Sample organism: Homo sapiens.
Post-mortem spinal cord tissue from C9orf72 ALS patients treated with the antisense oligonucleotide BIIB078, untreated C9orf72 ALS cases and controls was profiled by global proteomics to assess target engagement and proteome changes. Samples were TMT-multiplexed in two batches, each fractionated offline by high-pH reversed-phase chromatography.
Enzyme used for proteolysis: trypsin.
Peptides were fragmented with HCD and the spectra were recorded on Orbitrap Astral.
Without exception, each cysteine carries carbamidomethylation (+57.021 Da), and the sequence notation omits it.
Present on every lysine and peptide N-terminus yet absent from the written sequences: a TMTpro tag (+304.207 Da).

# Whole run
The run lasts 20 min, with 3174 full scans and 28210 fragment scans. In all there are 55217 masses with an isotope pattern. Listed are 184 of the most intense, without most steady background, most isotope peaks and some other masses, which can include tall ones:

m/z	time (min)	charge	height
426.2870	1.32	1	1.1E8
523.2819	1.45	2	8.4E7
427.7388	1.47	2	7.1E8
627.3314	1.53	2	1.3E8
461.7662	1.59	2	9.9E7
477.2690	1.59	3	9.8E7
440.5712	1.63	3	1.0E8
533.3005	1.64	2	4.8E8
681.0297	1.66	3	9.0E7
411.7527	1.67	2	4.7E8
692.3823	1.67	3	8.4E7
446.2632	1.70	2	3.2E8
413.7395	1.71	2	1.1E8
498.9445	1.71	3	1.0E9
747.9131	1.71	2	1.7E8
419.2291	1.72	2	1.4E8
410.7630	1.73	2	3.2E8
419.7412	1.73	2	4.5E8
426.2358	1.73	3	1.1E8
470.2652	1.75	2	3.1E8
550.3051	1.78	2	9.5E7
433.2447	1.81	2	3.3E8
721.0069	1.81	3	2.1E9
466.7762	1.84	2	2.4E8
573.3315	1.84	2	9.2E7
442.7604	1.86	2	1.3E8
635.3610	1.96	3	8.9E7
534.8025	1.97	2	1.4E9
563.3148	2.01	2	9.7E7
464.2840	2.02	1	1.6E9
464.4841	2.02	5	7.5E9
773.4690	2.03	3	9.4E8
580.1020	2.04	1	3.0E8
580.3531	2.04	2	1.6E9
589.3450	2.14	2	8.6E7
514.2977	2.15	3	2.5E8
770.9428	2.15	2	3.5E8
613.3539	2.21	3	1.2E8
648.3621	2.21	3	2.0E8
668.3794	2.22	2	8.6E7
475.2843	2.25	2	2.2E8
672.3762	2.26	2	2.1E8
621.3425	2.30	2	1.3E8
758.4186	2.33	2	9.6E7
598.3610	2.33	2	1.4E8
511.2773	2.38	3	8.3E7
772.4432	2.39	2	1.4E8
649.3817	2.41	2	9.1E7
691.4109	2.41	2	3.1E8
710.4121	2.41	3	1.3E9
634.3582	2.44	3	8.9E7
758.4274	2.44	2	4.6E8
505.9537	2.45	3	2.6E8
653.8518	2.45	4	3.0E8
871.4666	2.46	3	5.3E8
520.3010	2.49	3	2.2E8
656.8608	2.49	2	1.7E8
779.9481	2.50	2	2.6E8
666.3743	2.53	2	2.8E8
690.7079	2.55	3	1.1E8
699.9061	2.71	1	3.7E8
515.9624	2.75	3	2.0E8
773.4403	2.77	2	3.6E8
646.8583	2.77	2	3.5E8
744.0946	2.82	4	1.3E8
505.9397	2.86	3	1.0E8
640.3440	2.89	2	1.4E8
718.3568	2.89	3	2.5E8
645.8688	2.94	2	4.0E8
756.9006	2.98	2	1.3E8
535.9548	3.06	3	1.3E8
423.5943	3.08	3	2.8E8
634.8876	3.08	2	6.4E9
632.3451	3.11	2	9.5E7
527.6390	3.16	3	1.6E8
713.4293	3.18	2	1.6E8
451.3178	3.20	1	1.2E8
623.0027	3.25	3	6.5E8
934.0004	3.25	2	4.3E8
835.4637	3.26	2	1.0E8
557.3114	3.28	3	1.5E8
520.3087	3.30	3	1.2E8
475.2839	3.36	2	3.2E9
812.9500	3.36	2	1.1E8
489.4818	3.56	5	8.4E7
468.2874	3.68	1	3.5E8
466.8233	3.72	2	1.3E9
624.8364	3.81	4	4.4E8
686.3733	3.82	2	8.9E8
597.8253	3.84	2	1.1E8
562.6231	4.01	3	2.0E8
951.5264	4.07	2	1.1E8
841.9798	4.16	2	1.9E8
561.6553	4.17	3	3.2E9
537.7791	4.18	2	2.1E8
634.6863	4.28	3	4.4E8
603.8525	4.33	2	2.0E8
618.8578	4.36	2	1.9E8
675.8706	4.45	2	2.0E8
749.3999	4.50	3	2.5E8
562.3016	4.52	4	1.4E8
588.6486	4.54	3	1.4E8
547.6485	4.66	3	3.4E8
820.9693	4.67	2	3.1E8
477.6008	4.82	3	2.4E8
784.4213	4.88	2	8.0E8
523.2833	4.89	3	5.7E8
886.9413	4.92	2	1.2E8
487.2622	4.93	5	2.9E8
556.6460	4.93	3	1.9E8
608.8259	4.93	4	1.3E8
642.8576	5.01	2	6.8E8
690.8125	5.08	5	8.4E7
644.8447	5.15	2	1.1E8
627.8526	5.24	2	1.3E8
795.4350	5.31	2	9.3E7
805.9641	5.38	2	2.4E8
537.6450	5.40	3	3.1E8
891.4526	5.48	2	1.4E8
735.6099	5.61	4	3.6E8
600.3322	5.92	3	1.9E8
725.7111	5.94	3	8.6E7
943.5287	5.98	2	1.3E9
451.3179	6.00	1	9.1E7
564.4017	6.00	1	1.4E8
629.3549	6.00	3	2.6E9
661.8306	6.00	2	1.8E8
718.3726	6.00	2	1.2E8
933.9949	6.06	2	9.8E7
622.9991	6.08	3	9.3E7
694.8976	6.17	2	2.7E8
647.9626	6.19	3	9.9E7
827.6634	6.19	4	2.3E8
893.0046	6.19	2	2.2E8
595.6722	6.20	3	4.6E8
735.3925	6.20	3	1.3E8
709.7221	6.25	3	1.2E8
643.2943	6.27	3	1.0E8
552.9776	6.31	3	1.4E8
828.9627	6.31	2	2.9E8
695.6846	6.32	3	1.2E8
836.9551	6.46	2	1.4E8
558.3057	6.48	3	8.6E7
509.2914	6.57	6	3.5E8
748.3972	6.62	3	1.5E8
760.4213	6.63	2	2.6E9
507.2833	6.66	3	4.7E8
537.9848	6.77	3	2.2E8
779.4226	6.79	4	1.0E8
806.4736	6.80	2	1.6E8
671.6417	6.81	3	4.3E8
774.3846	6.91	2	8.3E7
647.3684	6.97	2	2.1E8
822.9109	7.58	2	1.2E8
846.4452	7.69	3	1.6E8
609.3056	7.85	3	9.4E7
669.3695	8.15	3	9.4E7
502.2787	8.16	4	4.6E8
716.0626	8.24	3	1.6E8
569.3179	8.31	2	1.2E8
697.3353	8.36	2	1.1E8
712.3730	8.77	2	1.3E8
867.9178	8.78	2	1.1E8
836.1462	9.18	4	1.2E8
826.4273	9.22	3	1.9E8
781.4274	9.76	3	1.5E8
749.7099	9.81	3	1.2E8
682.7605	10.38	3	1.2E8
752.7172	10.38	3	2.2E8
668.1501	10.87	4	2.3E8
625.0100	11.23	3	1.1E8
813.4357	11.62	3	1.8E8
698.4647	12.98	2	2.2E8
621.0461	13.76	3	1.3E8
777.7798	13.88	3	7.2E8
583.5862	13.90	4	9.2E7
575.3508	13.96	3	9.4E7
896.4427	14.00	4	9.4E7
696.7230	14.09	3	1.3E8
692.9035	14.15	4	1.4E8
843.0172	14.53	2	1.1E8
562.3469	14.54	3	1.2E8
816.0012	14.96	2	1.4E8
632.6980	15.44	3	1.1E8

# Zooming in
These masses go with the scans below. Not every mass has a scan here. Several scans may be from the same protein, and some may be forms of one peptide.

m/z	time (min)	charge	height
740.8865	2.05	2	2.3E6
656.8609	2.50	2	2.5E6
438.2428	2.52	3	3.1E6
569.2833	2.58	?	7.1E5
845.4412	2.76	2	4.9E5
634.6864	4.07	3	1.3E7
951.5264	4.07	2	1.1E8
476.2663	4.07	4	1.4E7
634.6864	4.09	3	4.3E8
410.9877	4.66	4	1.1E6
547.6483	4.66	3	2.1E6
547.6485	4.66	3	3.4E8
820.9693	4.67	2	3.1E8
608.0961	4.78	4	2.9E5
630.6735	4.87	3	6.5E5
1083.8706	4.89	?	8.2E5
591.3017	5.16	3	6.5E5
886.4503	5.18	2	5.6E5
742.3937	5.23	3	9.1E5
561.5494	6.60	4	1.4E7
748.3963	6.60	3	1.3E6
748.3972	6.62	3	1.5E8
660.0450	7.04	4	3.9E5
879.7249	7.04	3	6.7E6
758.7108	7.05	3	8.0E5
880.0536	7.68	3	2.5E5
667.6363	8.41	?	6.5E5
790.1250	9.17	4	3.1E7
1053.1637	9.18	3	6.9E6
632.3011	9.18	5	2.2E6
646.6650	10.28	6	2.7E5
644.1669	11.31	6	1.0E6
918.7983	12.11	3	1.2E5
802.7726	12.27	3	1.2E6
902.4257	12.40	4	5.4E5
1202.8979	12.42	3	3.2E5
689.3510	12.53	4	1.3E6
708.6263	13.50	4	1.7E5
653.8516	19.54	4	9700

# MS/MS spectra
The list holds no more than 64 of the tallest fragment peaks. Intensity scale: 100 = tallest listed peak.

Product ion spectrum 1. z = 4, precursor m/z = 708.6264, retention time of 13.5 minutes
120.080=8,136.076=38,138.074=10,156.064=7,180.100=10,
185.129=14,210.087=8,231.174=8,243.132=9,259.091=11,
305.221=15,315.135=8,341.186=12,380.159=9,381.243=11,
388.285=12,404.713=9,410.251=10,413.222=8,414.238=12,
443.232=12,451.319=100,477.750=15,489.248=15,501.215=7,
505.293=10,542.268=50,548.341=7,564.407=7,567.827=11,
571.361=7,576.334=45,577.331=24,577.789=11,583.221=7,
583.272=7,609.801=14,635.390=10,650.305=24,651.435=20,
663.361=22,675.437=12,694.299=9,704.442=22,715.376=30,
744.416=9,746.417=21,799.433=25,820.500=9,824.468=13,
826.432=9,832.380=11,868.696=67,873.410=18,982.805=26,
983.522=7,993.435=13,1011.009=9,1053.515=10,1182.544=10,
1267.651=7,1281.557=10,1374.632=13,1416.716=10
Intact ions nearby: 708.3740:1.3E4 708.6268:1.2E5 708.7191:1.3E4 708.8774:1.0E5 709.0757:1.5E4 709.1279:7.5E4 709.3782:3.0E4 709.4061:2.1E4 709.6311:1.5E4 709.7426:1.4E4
Assigned peaks:
- 451.319: y1
- 576.334: b3
- 136.076: Imm-Y
- 663.361: b4
- 651.435: y3
- 410.251: y5-H2O(2+)
- 505.293: b2
- 826.432: b5
- 1267.651: b9
- 564.407: y2
- 548.341: a3
Hits:
  EAASYQEALARLEEEGQ[Deamidated]SLK (85%)
From: Glial fibrillary acidic protein (GFAP, P14136)

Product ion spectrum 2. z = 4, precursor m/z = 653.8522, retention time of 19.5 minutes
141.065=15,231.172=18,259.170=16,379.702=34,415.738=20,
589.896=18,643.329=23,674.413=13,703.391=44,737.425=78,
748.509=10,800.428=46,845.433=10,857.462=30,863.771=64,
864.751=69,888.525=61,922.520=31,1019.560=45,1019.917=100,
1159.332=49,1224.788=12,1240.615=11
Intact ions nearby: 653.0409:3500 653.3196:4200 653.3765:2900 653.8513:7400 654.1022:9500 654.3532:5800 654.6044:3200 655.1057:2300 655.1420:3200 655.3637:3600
Assigned peaks: none
Hits: no peptide assigned

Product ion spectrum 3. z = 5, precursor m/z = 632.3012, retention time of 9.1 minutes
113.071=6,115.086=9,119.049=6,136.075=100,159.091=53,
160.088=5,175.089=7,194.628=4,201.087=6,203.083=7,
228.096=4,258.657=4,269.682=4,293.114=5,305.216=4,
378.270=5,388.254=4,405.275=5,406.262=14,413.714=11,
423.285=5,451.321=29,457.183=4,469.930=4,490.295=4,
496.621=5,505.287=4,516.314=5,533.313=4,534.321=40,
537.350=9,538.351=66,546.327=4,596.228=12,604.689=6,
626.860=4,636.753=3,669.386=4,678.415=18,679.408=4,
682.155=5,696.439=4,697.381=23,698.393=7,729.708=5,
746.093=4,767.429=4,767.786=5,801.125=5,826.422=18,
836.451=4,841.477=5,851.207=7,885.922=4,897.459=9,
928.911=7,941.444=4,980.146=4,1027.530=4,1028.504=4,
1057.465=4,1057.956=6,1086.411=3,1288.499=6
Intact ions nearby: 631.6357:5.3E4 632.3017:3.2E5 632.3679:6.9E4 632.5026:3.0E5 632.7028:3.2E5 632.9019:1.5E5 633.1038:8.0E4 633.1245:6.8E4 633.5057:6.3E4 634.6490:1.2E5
Assigned peaks:
- 136.075: Imm-Y
- 538.351: y2
- 159.091: Imm-W
- 534.321: b2
- 451.321: y1
- 697.381: b3
- 826.422: b4
- 678.415: y3-NH3
- 406.262: b1
- 897.459: b5
- 175.089: AM-CO internal
- 203.083: AM internal
- 201.087: EA internal
- 516.314: b2-H2O
- 841.477: y4-NH3
- 293.114: YE internal
- 378.270: a1
- 1028.504: b6
- 669.386: a3
- 1057.465: b16(2+)
- 885.922: y11(2+)
- 269.682: y2(2+)
- 305.216: cleaved tag
Hits:
  TQYEAMASSNMHEAEEWYR[Deamidated]SK (95%)
From: Glial fibrillary acidic protein (GFAP, P14136)

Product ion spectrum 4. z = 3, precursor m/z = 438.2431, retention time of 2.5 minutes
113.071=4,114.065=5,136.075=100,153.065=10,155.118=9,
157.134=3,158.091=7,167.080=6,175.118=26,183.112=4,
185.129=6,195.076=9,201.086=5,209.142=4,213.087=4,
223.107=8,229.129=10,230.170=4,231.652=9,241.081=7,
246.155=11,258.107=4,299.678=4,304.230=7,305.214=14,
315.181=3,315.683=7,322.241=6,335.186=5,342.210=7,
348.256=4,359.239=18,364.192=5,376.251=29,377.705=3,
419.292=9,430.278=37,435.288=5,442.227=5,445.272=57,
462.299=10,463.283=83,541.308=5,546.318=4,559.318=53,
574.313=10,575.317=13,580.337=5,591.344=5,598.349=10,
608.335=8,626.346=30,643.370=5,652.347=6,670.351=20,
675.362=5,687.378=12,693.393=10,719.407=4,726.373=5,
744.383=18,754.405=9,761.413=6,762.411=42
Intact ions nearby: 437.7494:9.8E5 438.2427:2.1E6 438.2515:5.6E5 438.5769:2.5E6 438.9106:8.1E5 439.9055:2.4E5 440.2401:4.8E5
Assigned peaks:
- 136.075: Imm-Y
- 463.283: b2
- 445.272: b2-H2O
- 559.318: y5
- 430.278: y4
- 626.346: b3
- 376.251: b1
- 175.118: y1
- 670.351: y6-NH3
- 359.239: y3
- 305.214: cleaved tag
- 687.378: y6
- 246.155: y2
- 229.129: y2-NH3
- 598.349: a3
- 754.405: b4
- 608.335: b3-H2O
- 158.091: y1-NH3
- 342.210: y3-NH3
- 185.129: AL internal
- 435.288: a2
- 335.186: y6-H2O(2+)
- 541.308: y5-H2O
- 442.227: QEAL internal
- 201.086: EA internal
- 348.256: a1
- 258.107: QE internal
- 157.134: AL-CO internal
Hits:
  ASYQEALAR (99%)
From: Glial fibrillary acidic protein (GFAP, P14136)

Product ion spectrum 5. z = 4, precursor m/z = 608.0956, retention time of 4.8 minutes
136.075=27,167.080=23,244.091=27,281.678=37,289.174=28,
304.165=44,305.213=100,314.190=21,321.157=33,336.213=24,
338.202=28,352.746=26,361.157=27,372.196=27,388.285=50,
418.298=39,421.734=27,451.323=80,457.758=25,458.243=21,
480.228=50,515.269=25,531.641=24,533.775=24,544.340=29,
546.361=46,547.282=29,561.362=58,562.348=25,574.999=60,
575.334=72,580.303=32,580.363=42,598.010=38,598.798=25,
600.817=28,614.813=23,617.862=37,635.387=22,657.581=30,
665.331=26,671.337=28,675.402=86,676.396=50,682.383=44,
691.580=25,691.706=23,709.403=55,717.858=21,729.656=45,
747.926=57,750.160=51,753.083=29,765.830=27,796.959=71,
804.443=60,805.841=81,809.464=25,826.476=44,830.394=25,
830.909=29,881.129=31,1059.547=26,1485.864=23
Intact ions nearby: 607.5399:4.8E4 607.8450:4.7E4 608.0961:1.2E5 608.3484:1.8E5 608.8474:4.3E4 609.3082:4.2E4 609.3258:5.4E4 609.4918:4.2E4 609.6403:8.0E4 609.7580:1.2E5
Assigned peaks:
- 305.213: cleaved tag
- 675.402: b3
- 451.323: y1
- 796.959: b8(2+)
- 804.443: b4
- 747.926: y7-H2O(2+)
- 709.403: y3
- 676.396: DQK internal
- 546.361: b2
- 580.363: y2
- 418.298: b1
- 281.678: y2-H2O(2+)
- 562.348: y2-H2O
- 635.387: y5(2+)
Hits:
  LQEEIDQKQEEK (99%)
From: Pleckstrin homology domain-containing family A member 4 (PLEKHA4, Q9H4M7)

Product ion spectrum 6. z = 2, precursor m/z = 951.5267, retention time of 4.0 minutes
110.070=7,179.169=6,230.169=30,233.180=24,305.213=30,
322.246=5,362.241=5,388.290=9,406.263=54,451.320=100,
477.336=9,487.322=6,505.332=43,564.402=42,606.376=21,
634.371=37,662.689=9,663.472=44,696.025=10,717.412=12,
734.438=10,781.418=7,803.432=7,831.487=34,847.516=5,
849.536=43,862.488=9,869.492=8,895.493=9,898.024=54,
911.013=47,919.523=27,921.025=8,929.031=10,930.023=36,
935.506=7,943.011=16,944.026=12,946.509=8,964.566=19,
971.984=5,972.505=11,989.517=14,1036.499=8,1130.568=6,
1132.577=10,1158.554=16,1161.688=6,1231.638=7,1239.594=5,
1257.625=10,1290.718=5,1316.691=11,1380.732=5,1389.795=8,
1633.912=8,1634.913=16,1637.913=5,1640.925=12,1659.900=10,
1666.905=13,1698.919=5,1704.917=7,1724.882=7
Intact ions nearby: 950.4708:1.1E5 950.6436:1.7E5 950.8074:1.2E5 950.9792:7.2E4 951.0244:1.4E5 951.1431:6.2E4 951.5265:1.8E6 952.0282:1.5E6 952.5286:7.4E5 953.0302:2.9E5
Assigned peaks:
- 451.320: y1
- 406.263: b1
- 663.472: y3
- 505.332: b2
- 849.536: y5
- 564.402: y2
- 634.371: b3
- 305.213: cleaved tag
- 606.376: a3
- 964.566: y6
- 943.011: p-NH3(2+)
- 989.517: b6-CH4SO
- 717.412: b4-CH4SO
- 477.336: a2
- 1036.499: b6-NH3
- 781.418: b4
- 487.322: b2-H2O
- 1239.594: b8
Hits:
  TVEM[Oxidation]R[Deamidated]DGEVIK (90%)
From: Glial fibrillary acidic protein (GFAP, P14136)

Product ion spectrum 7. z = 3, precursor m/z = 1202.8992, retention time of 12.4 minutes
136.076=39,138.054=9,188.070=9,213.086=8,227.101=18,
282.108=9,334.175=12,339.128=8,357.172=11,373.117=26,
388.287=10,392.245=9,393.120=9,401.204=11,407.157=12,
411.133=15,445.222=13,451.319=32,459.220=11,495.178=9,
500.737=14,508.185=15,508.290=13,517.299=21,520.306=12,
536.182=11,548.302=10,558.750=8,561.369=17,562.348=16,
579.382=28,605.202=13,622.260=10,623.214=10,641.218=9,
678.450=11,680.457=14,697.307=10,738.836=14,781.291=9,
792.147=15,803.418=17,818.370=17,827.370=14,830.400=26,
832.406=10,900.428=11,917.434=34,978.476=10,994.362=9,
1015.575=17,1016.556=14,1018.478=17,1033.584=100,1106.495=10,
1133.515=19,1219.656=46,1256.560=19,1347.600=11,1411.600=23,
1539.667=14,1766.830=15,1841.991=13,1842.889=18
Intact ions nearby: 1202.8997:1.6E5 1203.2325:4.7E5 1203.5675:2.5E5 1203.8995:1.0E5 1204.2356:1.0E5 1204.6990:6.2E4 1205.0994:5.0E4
Assigned peaks:
- 1033.584: y6
- 1219.656: y7
- 136.076: Imm-Y
- 917.434: b5
- 451.319: y1
- 579.382: y2
- 830.400: b4
- 373.117: PDC internal
- 1411.600: b9
- 517.299: y6(2+)
- 1133.515: b7
- 227.101: PE internal
- 561.369: y2-H2O
- 1018.478: b6
- 1015.575: y6-H2O
- 562.348: y2-NH3
- 411.133: CYS internal
- 1016.556: y6-NH3
- 1539.667: b10
- 508.290: y6-H2O(2+)
- 407.157: YDQ internal
- 520.306: b2
- 1347.600: b9-CH4SO
- 678.450: y3
- 536.182: PDCY internal
- 623.214: PDCYS internal
- 392.245: b1
- 393.120: CYS-H2O internal
- 213.086: PD internal
Hits:
  SQM[Oxidation]YSTDYDQILPDCYSWPEEVQK (99%)
From: NADP-dependent malic enzyme (ME1, P48163)

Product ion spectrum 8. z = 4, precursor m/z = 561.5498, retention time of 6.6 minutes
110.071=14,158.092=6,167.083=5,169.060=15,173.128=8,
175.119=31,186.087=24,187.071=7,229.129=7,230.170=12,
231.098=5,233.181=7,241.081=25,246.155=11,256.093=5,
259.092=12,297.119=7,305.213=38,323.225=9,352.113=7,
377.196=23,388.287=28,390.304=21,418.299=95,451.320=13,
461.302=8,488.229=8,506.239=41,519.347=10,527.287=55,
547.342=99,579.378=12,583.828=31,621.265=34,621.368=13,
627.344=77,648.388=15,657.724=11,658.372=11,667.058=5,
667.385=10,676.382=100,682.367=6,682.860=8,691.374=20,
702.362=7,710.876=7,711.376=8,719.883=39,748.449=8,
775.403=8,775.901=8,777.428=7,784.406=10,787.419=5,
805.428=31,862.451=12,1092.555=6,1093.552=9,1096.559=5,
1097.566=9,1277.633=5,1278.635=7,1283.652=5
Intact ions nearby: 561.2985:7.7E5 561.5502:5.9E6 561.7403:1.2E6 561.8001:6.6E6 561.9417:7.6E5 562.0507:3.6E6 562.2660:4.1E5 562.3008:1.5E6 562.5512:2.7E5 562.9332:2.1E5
Assigned peaks:
- 676.382: b3
- 547.342: b2
- 418.299: b1
- 627.344: y8(2+)
- 527.287: y6(2+)
- 506.239: y4
- 719.883: y10(2+)
- 305.213: cleaved tag
- 621.265: y5
- 805.428: b4
- 583.828: y7(2+)
- 175.119: y1
- 241.081: EE-H2O internal
- 186.087: GQ internal
- 377.196: y3
- 390.304: a1
- 691.374: y9(2+)
- 648.388: a3
- 169.060: EG-H2O internal
- 862.451: b5
- 259.092: EE internal
- 658.372: b3-H2O
- 246.155: y2
- 784.406: y11(2+)
- 519.347: a2
- 488.229: y4-H2O
- 775.901: y11-H2O(2+) isotope
- 682.860: y9-NH3(2+)
- 748.449: SLKD internal
- 775.403: y11-H2O(2+)
- 711.376: y10-NH3(2+)
- 187.071: EG internal
- 229.129: y2-NH3
- 777.428: a4
- 710.876: y10-H2O(2+)
- 158.092: y1-NH3
- 682.367: y9-H2O(2+)
- 787.419: b4-H2O
- 231.098: EE-CO internal
Hits:
  LEEEGQSLKDEMAR (99%)
From: Glial fibrillary acidic protein (GFAP, P14136)

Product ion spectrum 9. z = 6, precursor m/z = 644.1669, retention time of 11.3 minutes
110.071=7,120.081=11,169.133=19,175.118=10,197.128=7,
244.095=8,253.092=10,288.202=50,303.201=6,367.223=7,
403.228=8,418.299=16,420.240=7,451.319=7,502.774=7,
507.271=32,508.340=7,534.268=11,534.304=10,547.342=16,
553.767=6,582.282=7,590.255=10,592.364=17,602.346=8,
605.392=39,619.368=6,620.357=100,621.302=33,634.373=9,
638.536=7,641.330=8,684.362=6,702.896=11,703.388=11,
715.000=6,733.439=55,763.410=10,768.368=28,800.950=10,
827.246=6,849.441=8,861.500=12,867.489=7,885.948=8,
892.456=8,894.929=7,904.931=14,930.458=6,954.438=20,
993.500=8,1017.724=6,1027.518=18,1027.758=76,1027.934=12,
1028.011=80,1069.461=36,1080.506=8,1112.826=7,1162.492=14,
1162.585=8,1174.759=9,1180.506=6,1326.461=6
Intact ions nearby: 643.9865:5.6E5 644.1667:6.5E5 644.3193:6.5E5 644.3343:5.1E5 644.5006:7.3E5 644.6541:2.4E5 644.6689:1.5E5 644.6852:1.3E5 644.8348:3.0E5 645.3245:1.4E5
Assigned peaks:
- 605.392: y3
- 418.299: b1
- 547.342: b2
- 702.896: y10(2+)
- 120.081: Imm-F
- 763.410: b4
- 534.304: y12(3+)
- 800.950: y12(2+)
- 634.373: b3
- 885.948: b13-H2O(2+)
- 1080.506: b17(2+)
- 892.456: b5
- 993.500: b6
- 894.929: b13(2+)
- 110.071: Imm-H
- 867.489: y5
- 451.319: y1
- 502.774: y6(2+)
- 508.340: y2
- 930.458: b14(2+)
- 303.201: y3(2+)
Hits:
  LESEETMVLEAHDAQGDVPVTVTVHDFPGK picked at isotope +1 (99%)
From: Complement C3 (C3, P01024)

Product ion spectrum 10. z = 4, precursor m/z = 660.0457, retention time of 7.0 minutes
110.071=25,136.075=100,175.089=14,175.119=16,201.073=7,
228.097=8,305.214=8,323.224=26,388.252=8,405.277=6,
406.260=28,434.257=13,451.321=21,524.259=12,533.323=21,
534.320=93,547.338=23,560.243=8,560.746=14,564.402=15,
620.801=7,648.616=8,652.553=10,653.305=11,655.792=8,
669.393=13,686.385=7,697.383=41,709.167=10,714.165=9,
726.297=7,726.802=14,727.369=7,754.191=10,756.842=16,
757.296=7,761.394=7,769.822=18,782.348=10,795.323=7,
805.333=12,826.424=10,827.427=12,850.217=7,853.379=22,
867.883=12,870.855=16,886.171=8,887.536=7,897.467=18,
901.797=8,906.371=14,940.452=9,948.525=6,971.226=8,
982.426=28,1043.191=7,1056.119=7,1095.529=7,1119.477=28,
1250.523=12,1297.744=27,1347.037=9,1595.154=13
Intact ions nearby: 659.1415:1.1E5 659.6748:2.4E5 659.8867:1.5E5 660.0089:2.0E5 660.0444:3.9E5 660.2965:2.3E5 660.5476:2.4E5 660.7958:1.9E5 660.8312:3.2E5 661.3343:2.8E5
Relative to scan 3, the neutral mass is about 520.32 Da lighter. Recurring here: that scan's b1, b2, b3, b4 and b5.
Assigned peaks:
- 136.075: Imm-Y
- 534.320: b2
- 697.383: b3
- 406.260: b1
- 982.426: y7
- 1119.477: y8
- 110.071: Imm-H
- 853.379: y6
- 769.822: y12(2+)
- 897.467: b5
- 870.855: y14(2+)
- 175.119: y1
- 906.371: y15(2+)
- 669.393: a3
- 805.333: y13(2+)
- 524.259: y3
- 1250.523: y9
- 653.305: y4
- 826.424: b4
- 782.348: y5
- 560.243: y8(2+)
- 655.792: p-NH3(4+)
- 305.214: cleaved tag
- 726.297: y11(2+)
Hits:
  TQYEAMASSNMHEAEEWYR (99%)
From: Glial fibrillary acidic protein (GFAP, P14136)

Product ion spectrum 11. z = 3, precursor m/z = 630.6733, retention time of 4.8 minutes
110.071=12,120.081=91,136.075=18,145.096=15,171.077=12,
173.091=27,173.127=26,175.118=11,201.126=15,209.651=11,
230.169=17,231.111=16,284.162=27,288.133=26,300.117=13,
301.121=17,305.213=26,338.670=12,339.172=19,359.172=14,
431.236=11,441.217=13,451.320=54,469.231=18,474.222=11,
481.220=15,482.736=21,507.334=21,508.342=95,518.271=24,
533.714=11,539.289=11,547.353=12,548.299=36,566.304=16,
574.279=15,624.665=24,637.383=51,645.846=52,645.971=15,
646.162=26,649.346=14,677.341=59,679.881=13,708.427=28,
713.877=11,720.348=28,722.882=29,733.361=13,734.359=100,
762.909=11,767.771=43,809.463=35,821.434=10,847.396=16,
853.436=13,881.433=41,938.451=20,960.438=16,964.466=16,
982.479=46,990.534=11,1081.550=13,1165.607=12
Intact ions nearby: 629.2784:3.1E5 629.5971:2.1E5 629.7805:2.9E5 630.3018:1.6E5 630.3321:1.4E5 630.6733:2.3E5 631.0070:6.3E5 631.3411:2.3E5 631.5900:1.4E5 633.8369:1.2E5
Assigned peaks:
- 734.359: b4
- 508.342: y2
- 120.081: Imm-F
- 677.341: b3
- 451.320: y1
- 637.383: y3
- 982.479: b6
- 881.433: b5
- 548.299: b2
- 809.463: y5
- 708.427: y4
- 173.091: TA internal
- 305.213: cleaved tag
- 624.665: p-H2O(3+)
- 964.466: b6-H2O
- 145.096: TA-CO internal
- 649.346: a3
- 853.436: a5
- 1081.550: b7
Hits:
  ENEGFTVTAEGK (99%)
From: Complement C3 (C3, P01024)

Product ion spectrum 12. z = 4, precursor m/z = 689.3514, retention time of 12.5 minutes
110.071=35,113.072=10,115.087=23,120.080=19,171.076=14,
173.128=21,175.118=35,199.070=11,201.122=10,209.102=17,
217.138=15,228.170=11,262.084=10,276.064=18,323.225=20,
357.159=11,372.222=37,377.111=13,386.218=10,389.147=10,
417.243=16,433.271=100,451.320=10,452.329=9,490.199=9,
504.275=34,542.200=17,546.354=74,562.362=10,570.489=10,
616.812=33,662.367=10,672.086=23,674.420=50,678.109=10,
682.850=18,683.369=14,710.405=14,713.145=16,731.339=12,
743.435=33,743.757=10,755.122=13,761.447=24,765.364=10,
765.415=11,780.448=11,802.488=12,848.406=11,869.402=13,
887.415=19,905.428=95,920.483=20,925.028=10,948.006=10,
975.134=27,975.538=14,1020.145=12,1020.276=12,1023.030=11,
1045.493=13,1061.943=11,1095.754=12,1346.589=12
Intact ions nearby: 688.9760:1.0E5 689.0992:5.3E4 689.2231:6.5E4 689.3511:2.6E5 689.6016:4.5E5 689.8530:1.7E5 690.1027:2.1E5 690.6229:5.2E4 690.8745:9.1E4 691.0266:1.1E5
Assigned peaks:
- 433.271: b1
- 905.428: y8
- 546.354: b2
- 175.118: y1
- 504.275: y4
- 743.435: b4-H2O
- 761.447: b4
- 887.415: y8-H2O
- 417.243: y3
- 377.111: TCD internal
- 848.406: y7
- 389.147: CDL internal
Hits:
  QLQSLTCDLESLRGTNESLER picked at isotope +1 (75%)
  QLQSLTCDLESLRGTN[Deamidated]ESLER (10%)
From: Glial fibrillary acidic protein (GFAP, P14136)

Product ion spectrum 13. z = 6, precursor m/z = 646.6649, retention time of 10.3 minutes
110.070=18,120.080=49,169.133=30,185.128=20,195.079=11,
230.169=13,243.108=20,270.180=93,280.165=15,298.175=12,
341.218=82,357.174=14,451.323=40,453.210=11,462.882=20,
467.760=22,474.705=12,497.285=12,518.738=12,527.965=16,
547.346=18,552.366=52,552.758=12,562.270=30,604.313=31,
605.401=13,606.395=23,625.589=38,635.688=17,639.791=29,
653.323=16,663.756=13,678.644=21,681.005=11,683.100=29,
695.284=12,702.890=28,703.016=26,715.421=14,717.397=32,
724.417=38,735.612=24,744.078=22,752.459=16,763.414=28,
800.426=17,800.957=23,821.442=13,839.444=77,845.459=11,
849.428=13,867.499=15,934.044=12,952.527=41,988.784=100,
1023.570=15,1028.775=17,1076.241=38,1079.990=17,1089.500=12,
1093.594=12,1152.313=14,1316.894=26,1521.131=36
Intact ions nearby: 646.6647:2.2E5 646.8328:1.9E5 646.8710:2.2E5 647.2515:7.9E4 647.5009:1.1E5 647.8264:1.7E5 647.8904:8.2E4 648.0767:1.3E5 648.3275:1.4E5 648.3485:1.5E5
Assigned peaks:
- 120.080: Imm-F
- 451.323: y1
- 702.890: y10(2+)
- 763.414: b4
- 800.957: y12(2+)
- 110.070: Imm-H
- 547.346: b2
- 1079.990: b17-NH3(2+)
- 752.459: y4
- 867.499: y5
- 605.401: y3
- 1093.594: y18(2+)
Hits:
  LESEETM[Oxidation]VLEAHDAQGDVPVTVTVHDFPGK (90%)
From: Complement C3 (C3, P01024)

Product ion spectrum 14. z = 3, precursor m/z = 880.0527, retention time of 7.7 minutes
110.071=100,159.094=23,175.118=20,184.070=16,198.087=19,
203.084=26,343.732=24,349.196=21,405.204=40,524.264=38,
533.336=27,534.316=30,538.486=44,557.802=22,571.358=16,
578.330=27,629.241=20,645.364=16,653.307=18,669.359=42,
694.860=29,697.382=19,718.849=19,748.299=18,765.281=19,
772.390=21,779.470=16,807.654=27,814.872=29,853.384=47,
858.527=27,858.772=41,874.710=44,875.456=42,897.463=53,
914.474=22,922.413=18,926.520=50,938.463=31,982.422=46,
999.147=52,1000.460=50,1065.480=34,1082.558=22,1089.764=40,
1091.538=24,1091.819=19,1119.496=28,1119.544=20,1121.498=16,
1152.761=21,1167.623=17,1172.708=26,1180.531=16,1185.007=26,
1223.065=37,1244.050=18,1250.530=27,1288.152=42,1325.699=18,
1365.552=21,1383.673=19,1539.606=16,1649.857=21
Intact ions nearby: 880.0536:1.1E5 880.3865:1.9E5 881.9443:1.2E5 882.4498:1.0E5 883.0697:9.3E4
Relative to scan 10, this peptide measures about 0.98 Da heavier. Recurring here: scan 10's b5, y1, y3, y4, y6, y7, y8 and y9.
Assigned peaks:
- 110.071: Imm-H
- 897.463: b5
- 853.384: y6
- 982.422: y7
- 524.264: y3
- 534.316: b2
- 1119.496: y8
- 1250.530: y9
- 159.094: Imm-W
- 1365.552: y10
- 175.118: y1
- 697.382: b3
- 653.307: y4
- 1539.606: y12
Hits:
  TQYEAMASSN[Deamidated]MHEAEEWYR (98%)
From: Glial fibrillary acidic protein (GFAP, P14136)

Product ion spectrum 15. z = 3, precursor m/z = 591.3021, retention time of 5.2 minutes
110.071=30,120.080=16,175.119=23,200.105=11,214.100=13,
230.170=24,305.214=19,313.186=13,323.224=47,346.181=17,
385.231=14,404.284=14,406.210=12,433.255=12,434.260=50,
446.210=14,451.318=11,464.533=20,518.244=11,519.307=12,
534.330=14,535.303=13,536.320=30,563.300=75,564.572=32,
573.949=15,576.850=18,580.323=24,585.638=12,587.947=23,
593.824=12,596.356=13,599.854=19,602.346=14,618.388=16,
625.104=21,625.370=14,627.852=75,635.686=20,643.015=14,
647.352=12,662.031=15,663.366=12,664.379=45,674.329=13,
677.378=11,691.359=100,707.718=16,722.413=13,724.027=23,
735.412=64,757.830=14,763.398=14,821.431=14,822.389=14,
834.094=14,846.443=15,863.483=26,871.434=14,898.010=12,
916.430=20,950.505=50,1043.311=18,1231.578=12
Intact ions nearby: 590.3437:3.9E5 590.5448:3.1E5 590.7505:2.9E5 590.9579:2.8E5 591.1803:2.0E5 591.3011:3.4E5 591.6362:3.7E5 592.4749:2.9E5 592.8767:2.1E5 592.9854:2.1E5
Assigned peaks:
- 691.359: b3
- 563.300: b2
- 735.412: y6
- 950.505: y8
- 434.260: b1
- 664.379: y5
- 536.320: y4
- 175.119: y1
- 305.214: cleaved tag
- 120.080: Imm-F
- 846.443: y7-NH3
- 313.186: AQL internal
- 674.329: b3-NH3
- 535.303: a2
- 663.366: a3
- 406.210: y3-NH3
- 647.352: y5-NH3
- 200.105: QA internal
Hits:
  EEQMSQAQLFTR (99%)
From: Acyl-coenzyme A thioesterase THEM4 (THEM4, Q5T1C6)

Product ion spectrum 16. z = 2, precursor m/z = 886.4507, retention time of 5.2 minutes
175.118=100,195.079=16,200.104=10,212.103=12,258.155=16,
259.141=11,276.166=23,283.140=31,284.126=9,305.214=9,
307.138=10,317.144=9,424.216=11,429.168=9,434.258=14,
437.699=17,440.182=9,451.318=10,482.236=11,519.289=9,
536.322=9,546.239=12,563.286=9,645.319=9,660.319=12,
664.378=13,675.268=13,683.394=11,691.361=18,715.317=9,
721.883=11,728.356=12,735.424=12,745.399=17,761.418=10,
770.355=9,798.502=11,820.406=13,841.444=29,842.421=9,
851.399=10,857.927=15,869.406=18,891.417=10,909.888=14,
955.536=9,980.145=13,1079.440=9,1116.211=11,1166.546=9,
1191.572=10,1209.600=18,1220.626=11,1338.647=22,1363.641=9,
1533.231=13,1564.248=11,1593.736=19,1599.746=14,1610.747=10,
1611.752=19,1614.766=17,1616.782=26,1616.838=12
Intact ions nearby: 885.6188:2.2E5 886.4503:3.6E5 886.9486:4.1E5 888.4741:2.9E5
The same neutral mass as scan 15, at another charge and at about the same time. Shared peaks include that scan's b1, b3, y1, y4, y5 and y6.
Assigned peaks:
- 175.118: y1
- 276.166: y2
- 1338.647: y11
- 1209.600: y10
- 691.361: b3
- 258.155: y2-H2O
- 434.258: b1
- 664.378: y5
- 735.424: y6
- 259.141: y2-NH3
- 891.417: b5-H2O
- 1191.572: y10-H2O
- 305.214: cleaved tag
- 536.322: y4
- 519.289: y4-NH3
Hits:
  EEQMSQAQLFTR (99%)
From: Acyl-coenzyme A thioesterase THEM4 (THEM4, Q5T1C6)

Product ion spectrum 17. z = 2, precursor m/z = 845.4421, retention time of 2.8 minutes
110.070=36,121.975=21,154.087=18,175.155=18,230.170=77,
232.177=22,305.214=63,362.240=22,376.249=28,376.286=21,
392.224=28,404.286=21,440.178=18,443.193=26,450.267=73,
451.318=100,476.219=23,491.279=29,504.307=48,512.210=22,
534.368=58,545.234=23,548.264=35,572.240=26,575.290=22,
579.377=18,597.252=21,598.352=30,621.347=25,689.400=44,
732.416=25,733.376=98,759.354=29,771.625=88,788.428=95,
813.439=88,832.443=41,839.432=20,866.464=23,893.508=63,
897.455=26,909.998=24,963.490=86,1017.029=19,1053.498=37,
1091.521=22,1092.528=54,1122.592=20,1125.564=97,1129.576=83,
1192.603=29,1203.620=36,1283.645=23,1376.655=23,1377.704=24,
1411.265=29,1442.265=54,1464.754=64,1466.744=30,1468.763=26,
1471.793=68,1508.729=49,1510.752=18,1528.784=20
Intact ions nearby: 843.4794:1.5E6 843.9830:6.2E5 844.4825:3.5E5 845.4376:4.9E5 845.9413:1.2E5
Assigned peaks:
- 451.318: y1
- 733.376: b4
- 813.439: p-CH4SO(2+)
- 963.490: b6
- 305.214: cleaved tag
- 893.508: y5-CH4SO
- 1092.528: b7
- 504.307: b2
- 832.443: b5
- 598.352: y2
- 376.249: b1
Hits:
  AQNDVMEM[Oxidation]K (99%)
From: B-cell receptor-associated protein 29 (BCAP29, Q9UHQ4)

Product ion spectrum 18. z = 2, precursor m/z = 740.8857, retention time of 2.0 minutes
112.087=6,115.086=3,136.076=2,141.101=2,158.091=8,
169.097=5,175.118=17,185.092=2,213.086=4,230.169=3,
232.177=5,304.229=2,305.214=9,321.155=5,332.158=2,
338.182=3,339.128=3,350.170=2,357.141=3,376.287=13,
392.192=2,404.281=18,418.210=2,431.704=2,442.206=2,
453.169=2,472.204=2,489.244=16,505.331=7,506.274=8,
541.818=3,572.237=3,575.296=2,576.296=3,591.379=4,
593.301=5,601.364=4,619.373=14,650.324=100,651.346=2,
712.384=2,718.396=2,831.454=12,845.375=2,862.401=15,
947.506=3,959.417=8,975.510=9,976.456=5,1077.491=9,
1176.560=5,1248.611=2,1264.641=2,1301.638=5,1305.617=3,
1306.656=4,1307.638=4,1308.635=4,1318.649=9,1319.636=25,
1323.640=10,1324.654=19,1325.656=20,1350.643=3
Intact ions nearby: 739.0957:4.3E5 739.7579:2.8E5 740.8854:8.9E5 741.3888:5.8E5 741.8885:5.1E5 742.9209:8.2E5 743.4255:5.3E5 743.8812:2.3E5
Assigned peaks:
- 650.324: y6
- 404.281: b1
- 175.118: y1
- 489.244: y4-NH3
- 862.401: y8
- 619.373: b3
- 376.287: a1
- 831.454: b5
- 305.214: cleaved tag
- 975.510: b7
- 1077.491: y10
- 959.417: y9-NH3
- 506.274: y4
- 158.091: y1-NH3
- 505.331: b2
- 112.087: Imm-R-NH3
- 321.155: y2-NH3
- 169.097: PA internal
- 593.301: y5
- 976.456: y9
- 1306.656: b10
- 601.364: b3-H2O
- 591.379: a3
- 213.086: PD internal
- 338.182: y2
- 947.506: a7
- 357.141: PDGS internal
- 185.092: SP internal
- 845.375: y8-NH3
- 332.158: PAY internal
- 392.192: y3-NH3
- 136.076: Imm-Y
- 575.296: y5-H2O
- 141.101: PA-CO internal
- 431.704: y8(2+)
Hits:
  VTNPDGSPAYR (99%)
From: Complement C3 (C3, P01024)

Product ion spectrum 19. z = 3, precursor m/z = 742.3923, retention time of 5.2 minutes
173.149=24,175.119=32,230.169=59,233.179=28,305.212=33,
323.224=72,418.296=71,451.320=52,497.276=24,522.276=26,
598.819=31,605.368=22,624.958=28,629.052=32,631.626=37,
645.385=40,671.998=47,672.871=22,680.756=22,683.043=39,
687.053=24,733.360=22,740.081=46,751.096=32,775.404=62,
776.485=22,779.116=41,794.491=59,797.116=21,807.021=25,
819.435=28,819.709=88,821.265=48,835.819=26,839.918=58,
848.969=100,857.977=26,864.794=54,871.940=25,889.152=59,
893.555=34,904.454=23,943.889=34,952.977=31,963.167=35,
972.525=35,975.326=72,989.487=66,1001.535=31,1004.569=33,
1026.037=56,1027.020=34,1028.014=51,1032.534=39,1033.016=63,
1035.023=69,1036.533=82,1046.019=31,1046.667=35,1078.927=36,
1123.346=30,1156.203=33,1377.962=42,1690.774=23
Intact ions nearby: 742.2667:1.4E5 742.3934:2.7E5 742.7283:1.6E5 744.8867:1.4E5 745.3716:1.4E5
Assigned peaks: none
Hits: unassigned

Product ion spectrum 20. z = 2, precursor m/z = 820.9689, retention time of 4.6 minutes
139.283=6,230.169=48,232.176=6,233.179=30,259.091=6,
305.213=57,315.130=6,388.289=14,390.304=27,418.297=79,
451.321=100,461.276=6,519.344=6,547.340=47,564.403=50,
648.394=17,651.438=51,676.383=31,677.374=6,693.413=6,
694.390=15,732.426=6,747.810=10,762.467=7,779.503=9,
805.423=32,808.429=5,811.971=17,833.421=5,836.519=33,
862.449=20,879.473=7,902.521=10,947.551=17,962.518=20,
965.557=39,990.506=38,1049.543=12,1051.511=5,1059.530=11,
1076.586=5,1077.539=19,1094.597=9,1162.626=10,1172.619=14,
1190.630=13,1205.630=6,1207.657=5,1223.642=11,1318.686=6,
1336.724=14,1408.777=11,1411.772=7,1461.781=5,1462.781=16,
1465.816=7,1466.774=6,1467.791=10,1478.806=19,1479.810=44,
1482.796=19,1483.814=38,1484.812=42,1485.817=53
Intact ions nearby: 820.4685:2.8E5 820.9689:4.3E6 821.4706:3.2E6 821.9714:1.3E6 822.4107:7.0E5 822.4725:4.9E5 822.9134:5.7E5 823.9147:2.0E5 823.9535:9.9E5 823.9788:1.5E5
Relative to scan 8, the neutral mass is about 602.25 Da lighter. Shared peaks include that scan's b1, b2, b3, b4 and b5.
Assigned peaks:
- 451.321: y1
- 418.297: b1
- 305.213: cleaved tag
- 651.438: y3
- 564.403: y2
- 547.340: b2
- 965.557: y6
- 990.506: b6
- 836.519: y5
- 805.423: b4
- 676.383: b3
- 390.304: a1
- 862.449: b5
- 1077.539: b7
- 811.971: p-H2O(2+)
- 947.551: y6-H2O
- 648.394: a3
- 1172.619: b8-H2O
- 1190.630: b8
- 1049.543: a7
- 1223.642: y8
- 1059.530: b7-H2O
- 1162.626: a8
- 779.503: y4
- 1094.597: y7
- 762.467: y4-NH3
- 519.344: a2
- 315.130: EGQ internal
- 259.091: EE internal
- 1205.630: y8-H2O
- 1076.586: y7-H2O
Hits:
  LEEEGQSLK (99%)
From: Glial fibrillary acidic protein (GFAP, P14136)

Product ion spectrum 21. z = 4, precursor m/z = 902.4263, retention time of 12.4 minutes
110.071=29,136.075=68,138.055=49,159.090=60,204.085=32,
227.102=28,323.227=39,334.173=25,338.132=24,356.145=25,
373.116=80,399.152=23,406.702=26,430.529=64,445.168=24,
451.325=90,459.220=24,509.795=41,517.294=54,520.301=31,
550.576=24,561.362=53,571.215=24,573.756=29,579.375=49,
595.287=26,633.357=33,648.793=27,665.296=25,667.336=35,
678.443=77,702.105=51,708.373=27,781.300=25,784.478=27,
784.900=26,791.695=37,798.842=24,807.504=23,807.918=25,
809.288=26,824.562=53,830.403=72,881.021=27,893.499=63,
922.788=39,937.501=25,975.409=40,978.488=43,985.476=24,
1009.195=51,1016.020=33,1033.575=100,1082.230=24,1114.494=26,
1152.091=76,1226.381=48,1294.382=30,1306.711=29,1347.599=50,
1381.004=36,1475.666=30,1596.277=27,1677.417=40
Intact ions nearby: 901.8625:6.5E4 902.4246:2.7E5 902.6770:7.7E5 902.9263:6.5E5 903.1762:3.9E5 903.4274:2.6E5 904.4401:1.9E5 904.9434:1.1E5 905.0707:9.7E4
The same neutral mass as scan 7, in a different charge state and at about the same time. Shared peaks include that scan's b2, b4, y1, y2, y3, y6 and y6(2+).
Assigned peaks:
- 1033.575: y6
- 451.325: y1
- 373.116: PDC internal
- 678.443: y3
- 830.403: b4
- 136.075: Imm-Y
- 159.090: Imm-W
- 517.294: y6(2+)
- 561.362: y2-H2O
- 1347.599: b9-CH4SO
- 579.375: y2
- 667.336: b3
- 520.301: b2
- 1306.711: y8
- 809.288: PDCYSW internal
- 356.145: PEE internal
- 338.132: PEE-H2O internal
- 807.504: y4
Hits:
  SQM[Oxidation]YSTDYDQILPDCYSWPEEVQK (90%)
From: NADP-dependent malic enzyme (ME1, P48163)

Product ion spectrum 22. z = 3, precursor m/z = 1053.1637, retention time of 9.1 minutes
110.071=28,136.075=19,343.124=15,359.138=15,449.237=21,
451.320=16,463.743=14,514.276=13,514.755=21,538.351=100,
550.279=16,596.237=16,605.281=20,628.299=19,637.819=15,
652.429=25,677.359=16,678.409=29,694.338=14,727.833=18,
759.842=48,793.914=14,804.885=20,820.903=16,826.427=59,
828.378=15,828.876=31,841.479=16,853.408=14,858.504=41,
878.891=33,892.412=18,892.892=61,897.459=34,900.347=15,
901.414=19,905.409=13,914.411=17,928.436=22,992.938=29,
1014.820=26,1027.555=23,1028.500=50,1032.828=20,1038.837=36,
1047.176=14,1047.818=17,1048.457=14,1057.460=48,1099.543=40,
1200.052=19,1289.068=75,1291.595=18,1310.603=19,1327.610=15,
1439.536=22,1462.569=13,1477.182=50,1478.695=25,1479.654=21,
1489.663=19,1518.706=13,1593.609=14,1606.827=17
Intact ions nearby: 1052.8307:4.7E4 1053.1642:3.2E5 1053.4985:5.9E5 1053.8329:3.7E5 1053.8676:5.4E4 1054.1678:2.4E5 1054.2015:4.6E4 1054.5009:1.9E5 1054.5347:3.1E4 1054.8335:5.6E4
Assigned peaks:
- 538.351: y2
- 892.892: b13(2+)
- 826.427: b4
- 1028.500: b6
- 1057.460: b16(2+)
- 1099.543: b7
- 897.459: b5
- 828.876: b12(2+) isotope
- 992.938: b15(2+)
- 110.071: Imm-H
- 136.075: Imm-Y
- 451.320: y1
- 828.378: b12(2+)
- 1048.457: b16-H2O(2+)
Hits:
  TQYEAMASSNMHEAEEWYRSK picked at isotope +1 (90%)
From: Glial fibrillary acidic protein (GFAP, P14136)

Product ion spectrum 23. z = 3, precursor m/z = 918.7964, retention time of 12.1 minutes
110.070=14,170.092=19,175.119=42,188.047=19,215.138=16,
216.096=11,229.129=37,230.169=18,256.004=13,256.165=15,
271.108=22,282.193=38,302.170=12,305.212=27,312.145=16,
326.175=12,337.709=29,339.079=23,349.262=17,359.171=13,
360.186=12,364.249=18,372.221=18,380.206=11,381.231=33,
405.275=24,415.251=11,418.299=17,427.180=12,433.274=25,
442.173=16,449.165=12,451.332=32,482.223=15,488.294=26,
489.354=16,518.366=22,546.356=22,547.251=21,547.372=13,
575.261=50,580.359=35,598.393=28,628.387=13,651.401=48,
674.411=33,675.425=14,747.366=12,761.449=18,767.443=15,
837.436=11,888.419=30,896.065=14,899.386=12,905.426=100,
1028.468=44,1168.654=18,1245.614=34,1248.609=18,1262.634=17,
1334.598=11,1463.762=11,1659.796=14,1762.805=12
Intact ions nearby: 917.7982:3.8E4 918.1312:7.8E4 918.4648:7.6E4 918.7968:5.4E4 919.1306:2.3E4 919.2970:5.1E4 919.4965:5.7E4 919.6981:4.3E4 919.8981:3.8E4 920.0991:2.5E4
Assigned peaks:
- 905.426: y8
- 175.119: y1
- 674.411: b3
- 888.419: y8-NH3
- 305.212: cleaved tag
- 433.274: b1
- 405.275: a1
- 518.366: a2
- 546.356: b2
- 761.449: b4
- 302.170: SLT internal
- 747.366: y6
Hits:
  QLQSLTCDLESLRGTNESLER picked at isotope +1 (35%)
  QLQSLTCDLESLRGTN[Deamidated]ESLER (35%)
From: Glial fibrillary acidic protein (GFAP, P14136), if the peptide is right

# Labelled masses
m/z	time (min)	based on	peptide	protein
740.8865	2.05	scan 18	VTNPDGSPAYR	C3
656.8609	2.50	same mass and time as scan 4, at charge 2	ASYQEALAR	GFAP
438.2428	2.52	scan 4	ASYQEALAR	GFAP
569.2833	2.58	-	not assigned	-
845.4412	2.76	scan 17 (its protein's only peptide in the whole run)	AQNDVMEM[Oxidation]K	BCAP29 (rests on one peptide)
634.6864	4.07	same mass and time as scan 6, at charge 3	TVEM[Oxidation]R[Deamidated]DGEVIK	GFAP
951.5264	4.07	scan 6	TVEM[Oxidation]R[Deamidated]DGEVIK	GFAP
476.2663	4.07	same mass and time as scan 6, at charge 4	TVEM[Oxidation]R[Deamidated]DGEVIK	GFAP
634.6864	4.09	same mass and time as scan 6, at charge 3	TVEM[Oxidation]R[Deamidated]DGEVIK	GFAP
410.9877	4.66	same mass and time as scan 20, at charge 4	LEEEGQSLK	GFAP
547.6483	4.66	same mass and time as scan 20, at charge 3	LEEEGQSLK	GFAP
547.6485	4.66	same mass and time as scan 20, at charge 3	LEEEGQSLK	GFAP
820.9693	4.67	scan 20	LEEEGQSLK	GFAP
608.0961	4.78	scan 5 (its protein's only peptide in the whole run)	LQEEIDQKQEEK	PLEKHA4 (rests on one peptide)
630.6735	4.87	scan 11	ENEGFTVTAEGK	C3
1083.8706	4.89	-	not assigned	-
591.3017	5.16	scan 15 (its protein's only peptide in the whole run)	EEQMSQAQLFTR	THEM4 (rests on one peptide)
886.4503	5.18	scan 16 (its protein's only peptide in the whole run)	EEQMSQAQLFTR	THEM4 (rests on one peptide)
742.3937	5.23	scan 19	not assigned	-
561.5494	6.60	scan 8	LEEEGQSLKDEMAR	GFAP
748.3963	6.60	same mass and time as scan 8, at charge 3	LEEEGQSLKDEMAR	GFAP
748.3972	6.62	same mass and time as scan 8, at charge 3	LEEEGQSLKDEMAR	GFAP
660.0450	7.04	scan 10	TQYEAMASSNMHEAEEWYR	GFAP
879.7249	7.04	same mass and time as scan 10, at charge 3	TQYEAMASSNMHEAEEWYR	GFAP
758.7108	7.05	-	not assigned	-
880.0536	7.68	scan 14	TQYEAMASSN[Deamidated]MHEAEEWYR	GFAP
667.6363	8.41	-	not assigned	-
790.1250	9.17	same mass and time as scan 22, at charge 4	TQYEAMASSNMHEAEEWYRSK picked at isotope +1	GFAP
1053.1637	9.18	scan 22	TQYEAMASSNMHEAEEWYRSK picked at isotope +1	GFAP
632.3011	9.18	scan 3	TQYEAMASSNMHEAEEWYR[Deamidated]SK	GFAP
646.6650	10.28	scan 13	LESEETM[Oxidation]VLEAHDAQGDVPVTVTVHDFPGK	C3
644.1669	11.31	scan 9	LESEETMVLEAHDAQGDVPVTVTVHDFPGK picked at isotope +1	C3
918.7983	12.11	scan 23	QLQSLTCDLESLRGTNESLER picked at isotope +1 (only a guess)	GFAP, if the peptide is right
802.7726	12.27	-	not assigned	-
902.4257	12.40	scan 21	SQM[Oxidation]YSTDYDQILPDCYSWPEEVQK	ME1
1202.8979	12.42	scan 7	SQM[Oxidation]YSTDYDQILPDCYSWPEEVQK	ME1
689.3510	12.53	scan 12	QLQSLTCDLESLRGTNESLER picked at isotope +1 (uncertain)	GFAP
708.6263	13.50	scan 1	EAASYQEALARLEEEGQ[Deamidated]SLK	GFAP
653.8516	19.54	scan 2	not assigned	-

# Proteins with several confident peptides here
- Scans 1, 3, 4, 6, 8, 10, 12, 14, 20 and 22: 8 peptides of Glial fibrillary acidic protein (GFAP, P14136). These scans cover residues 240-260, 288-308, 320-344 and 412-422 of its 432 residues. Scan 23 may belong here too.
- Scans 9, 11, 13 and 18: 3 peptides of Complement C3 (C3, P01024). These scans cover residues 36-65, 376-386 and 1326-1337 of its 1663 residues.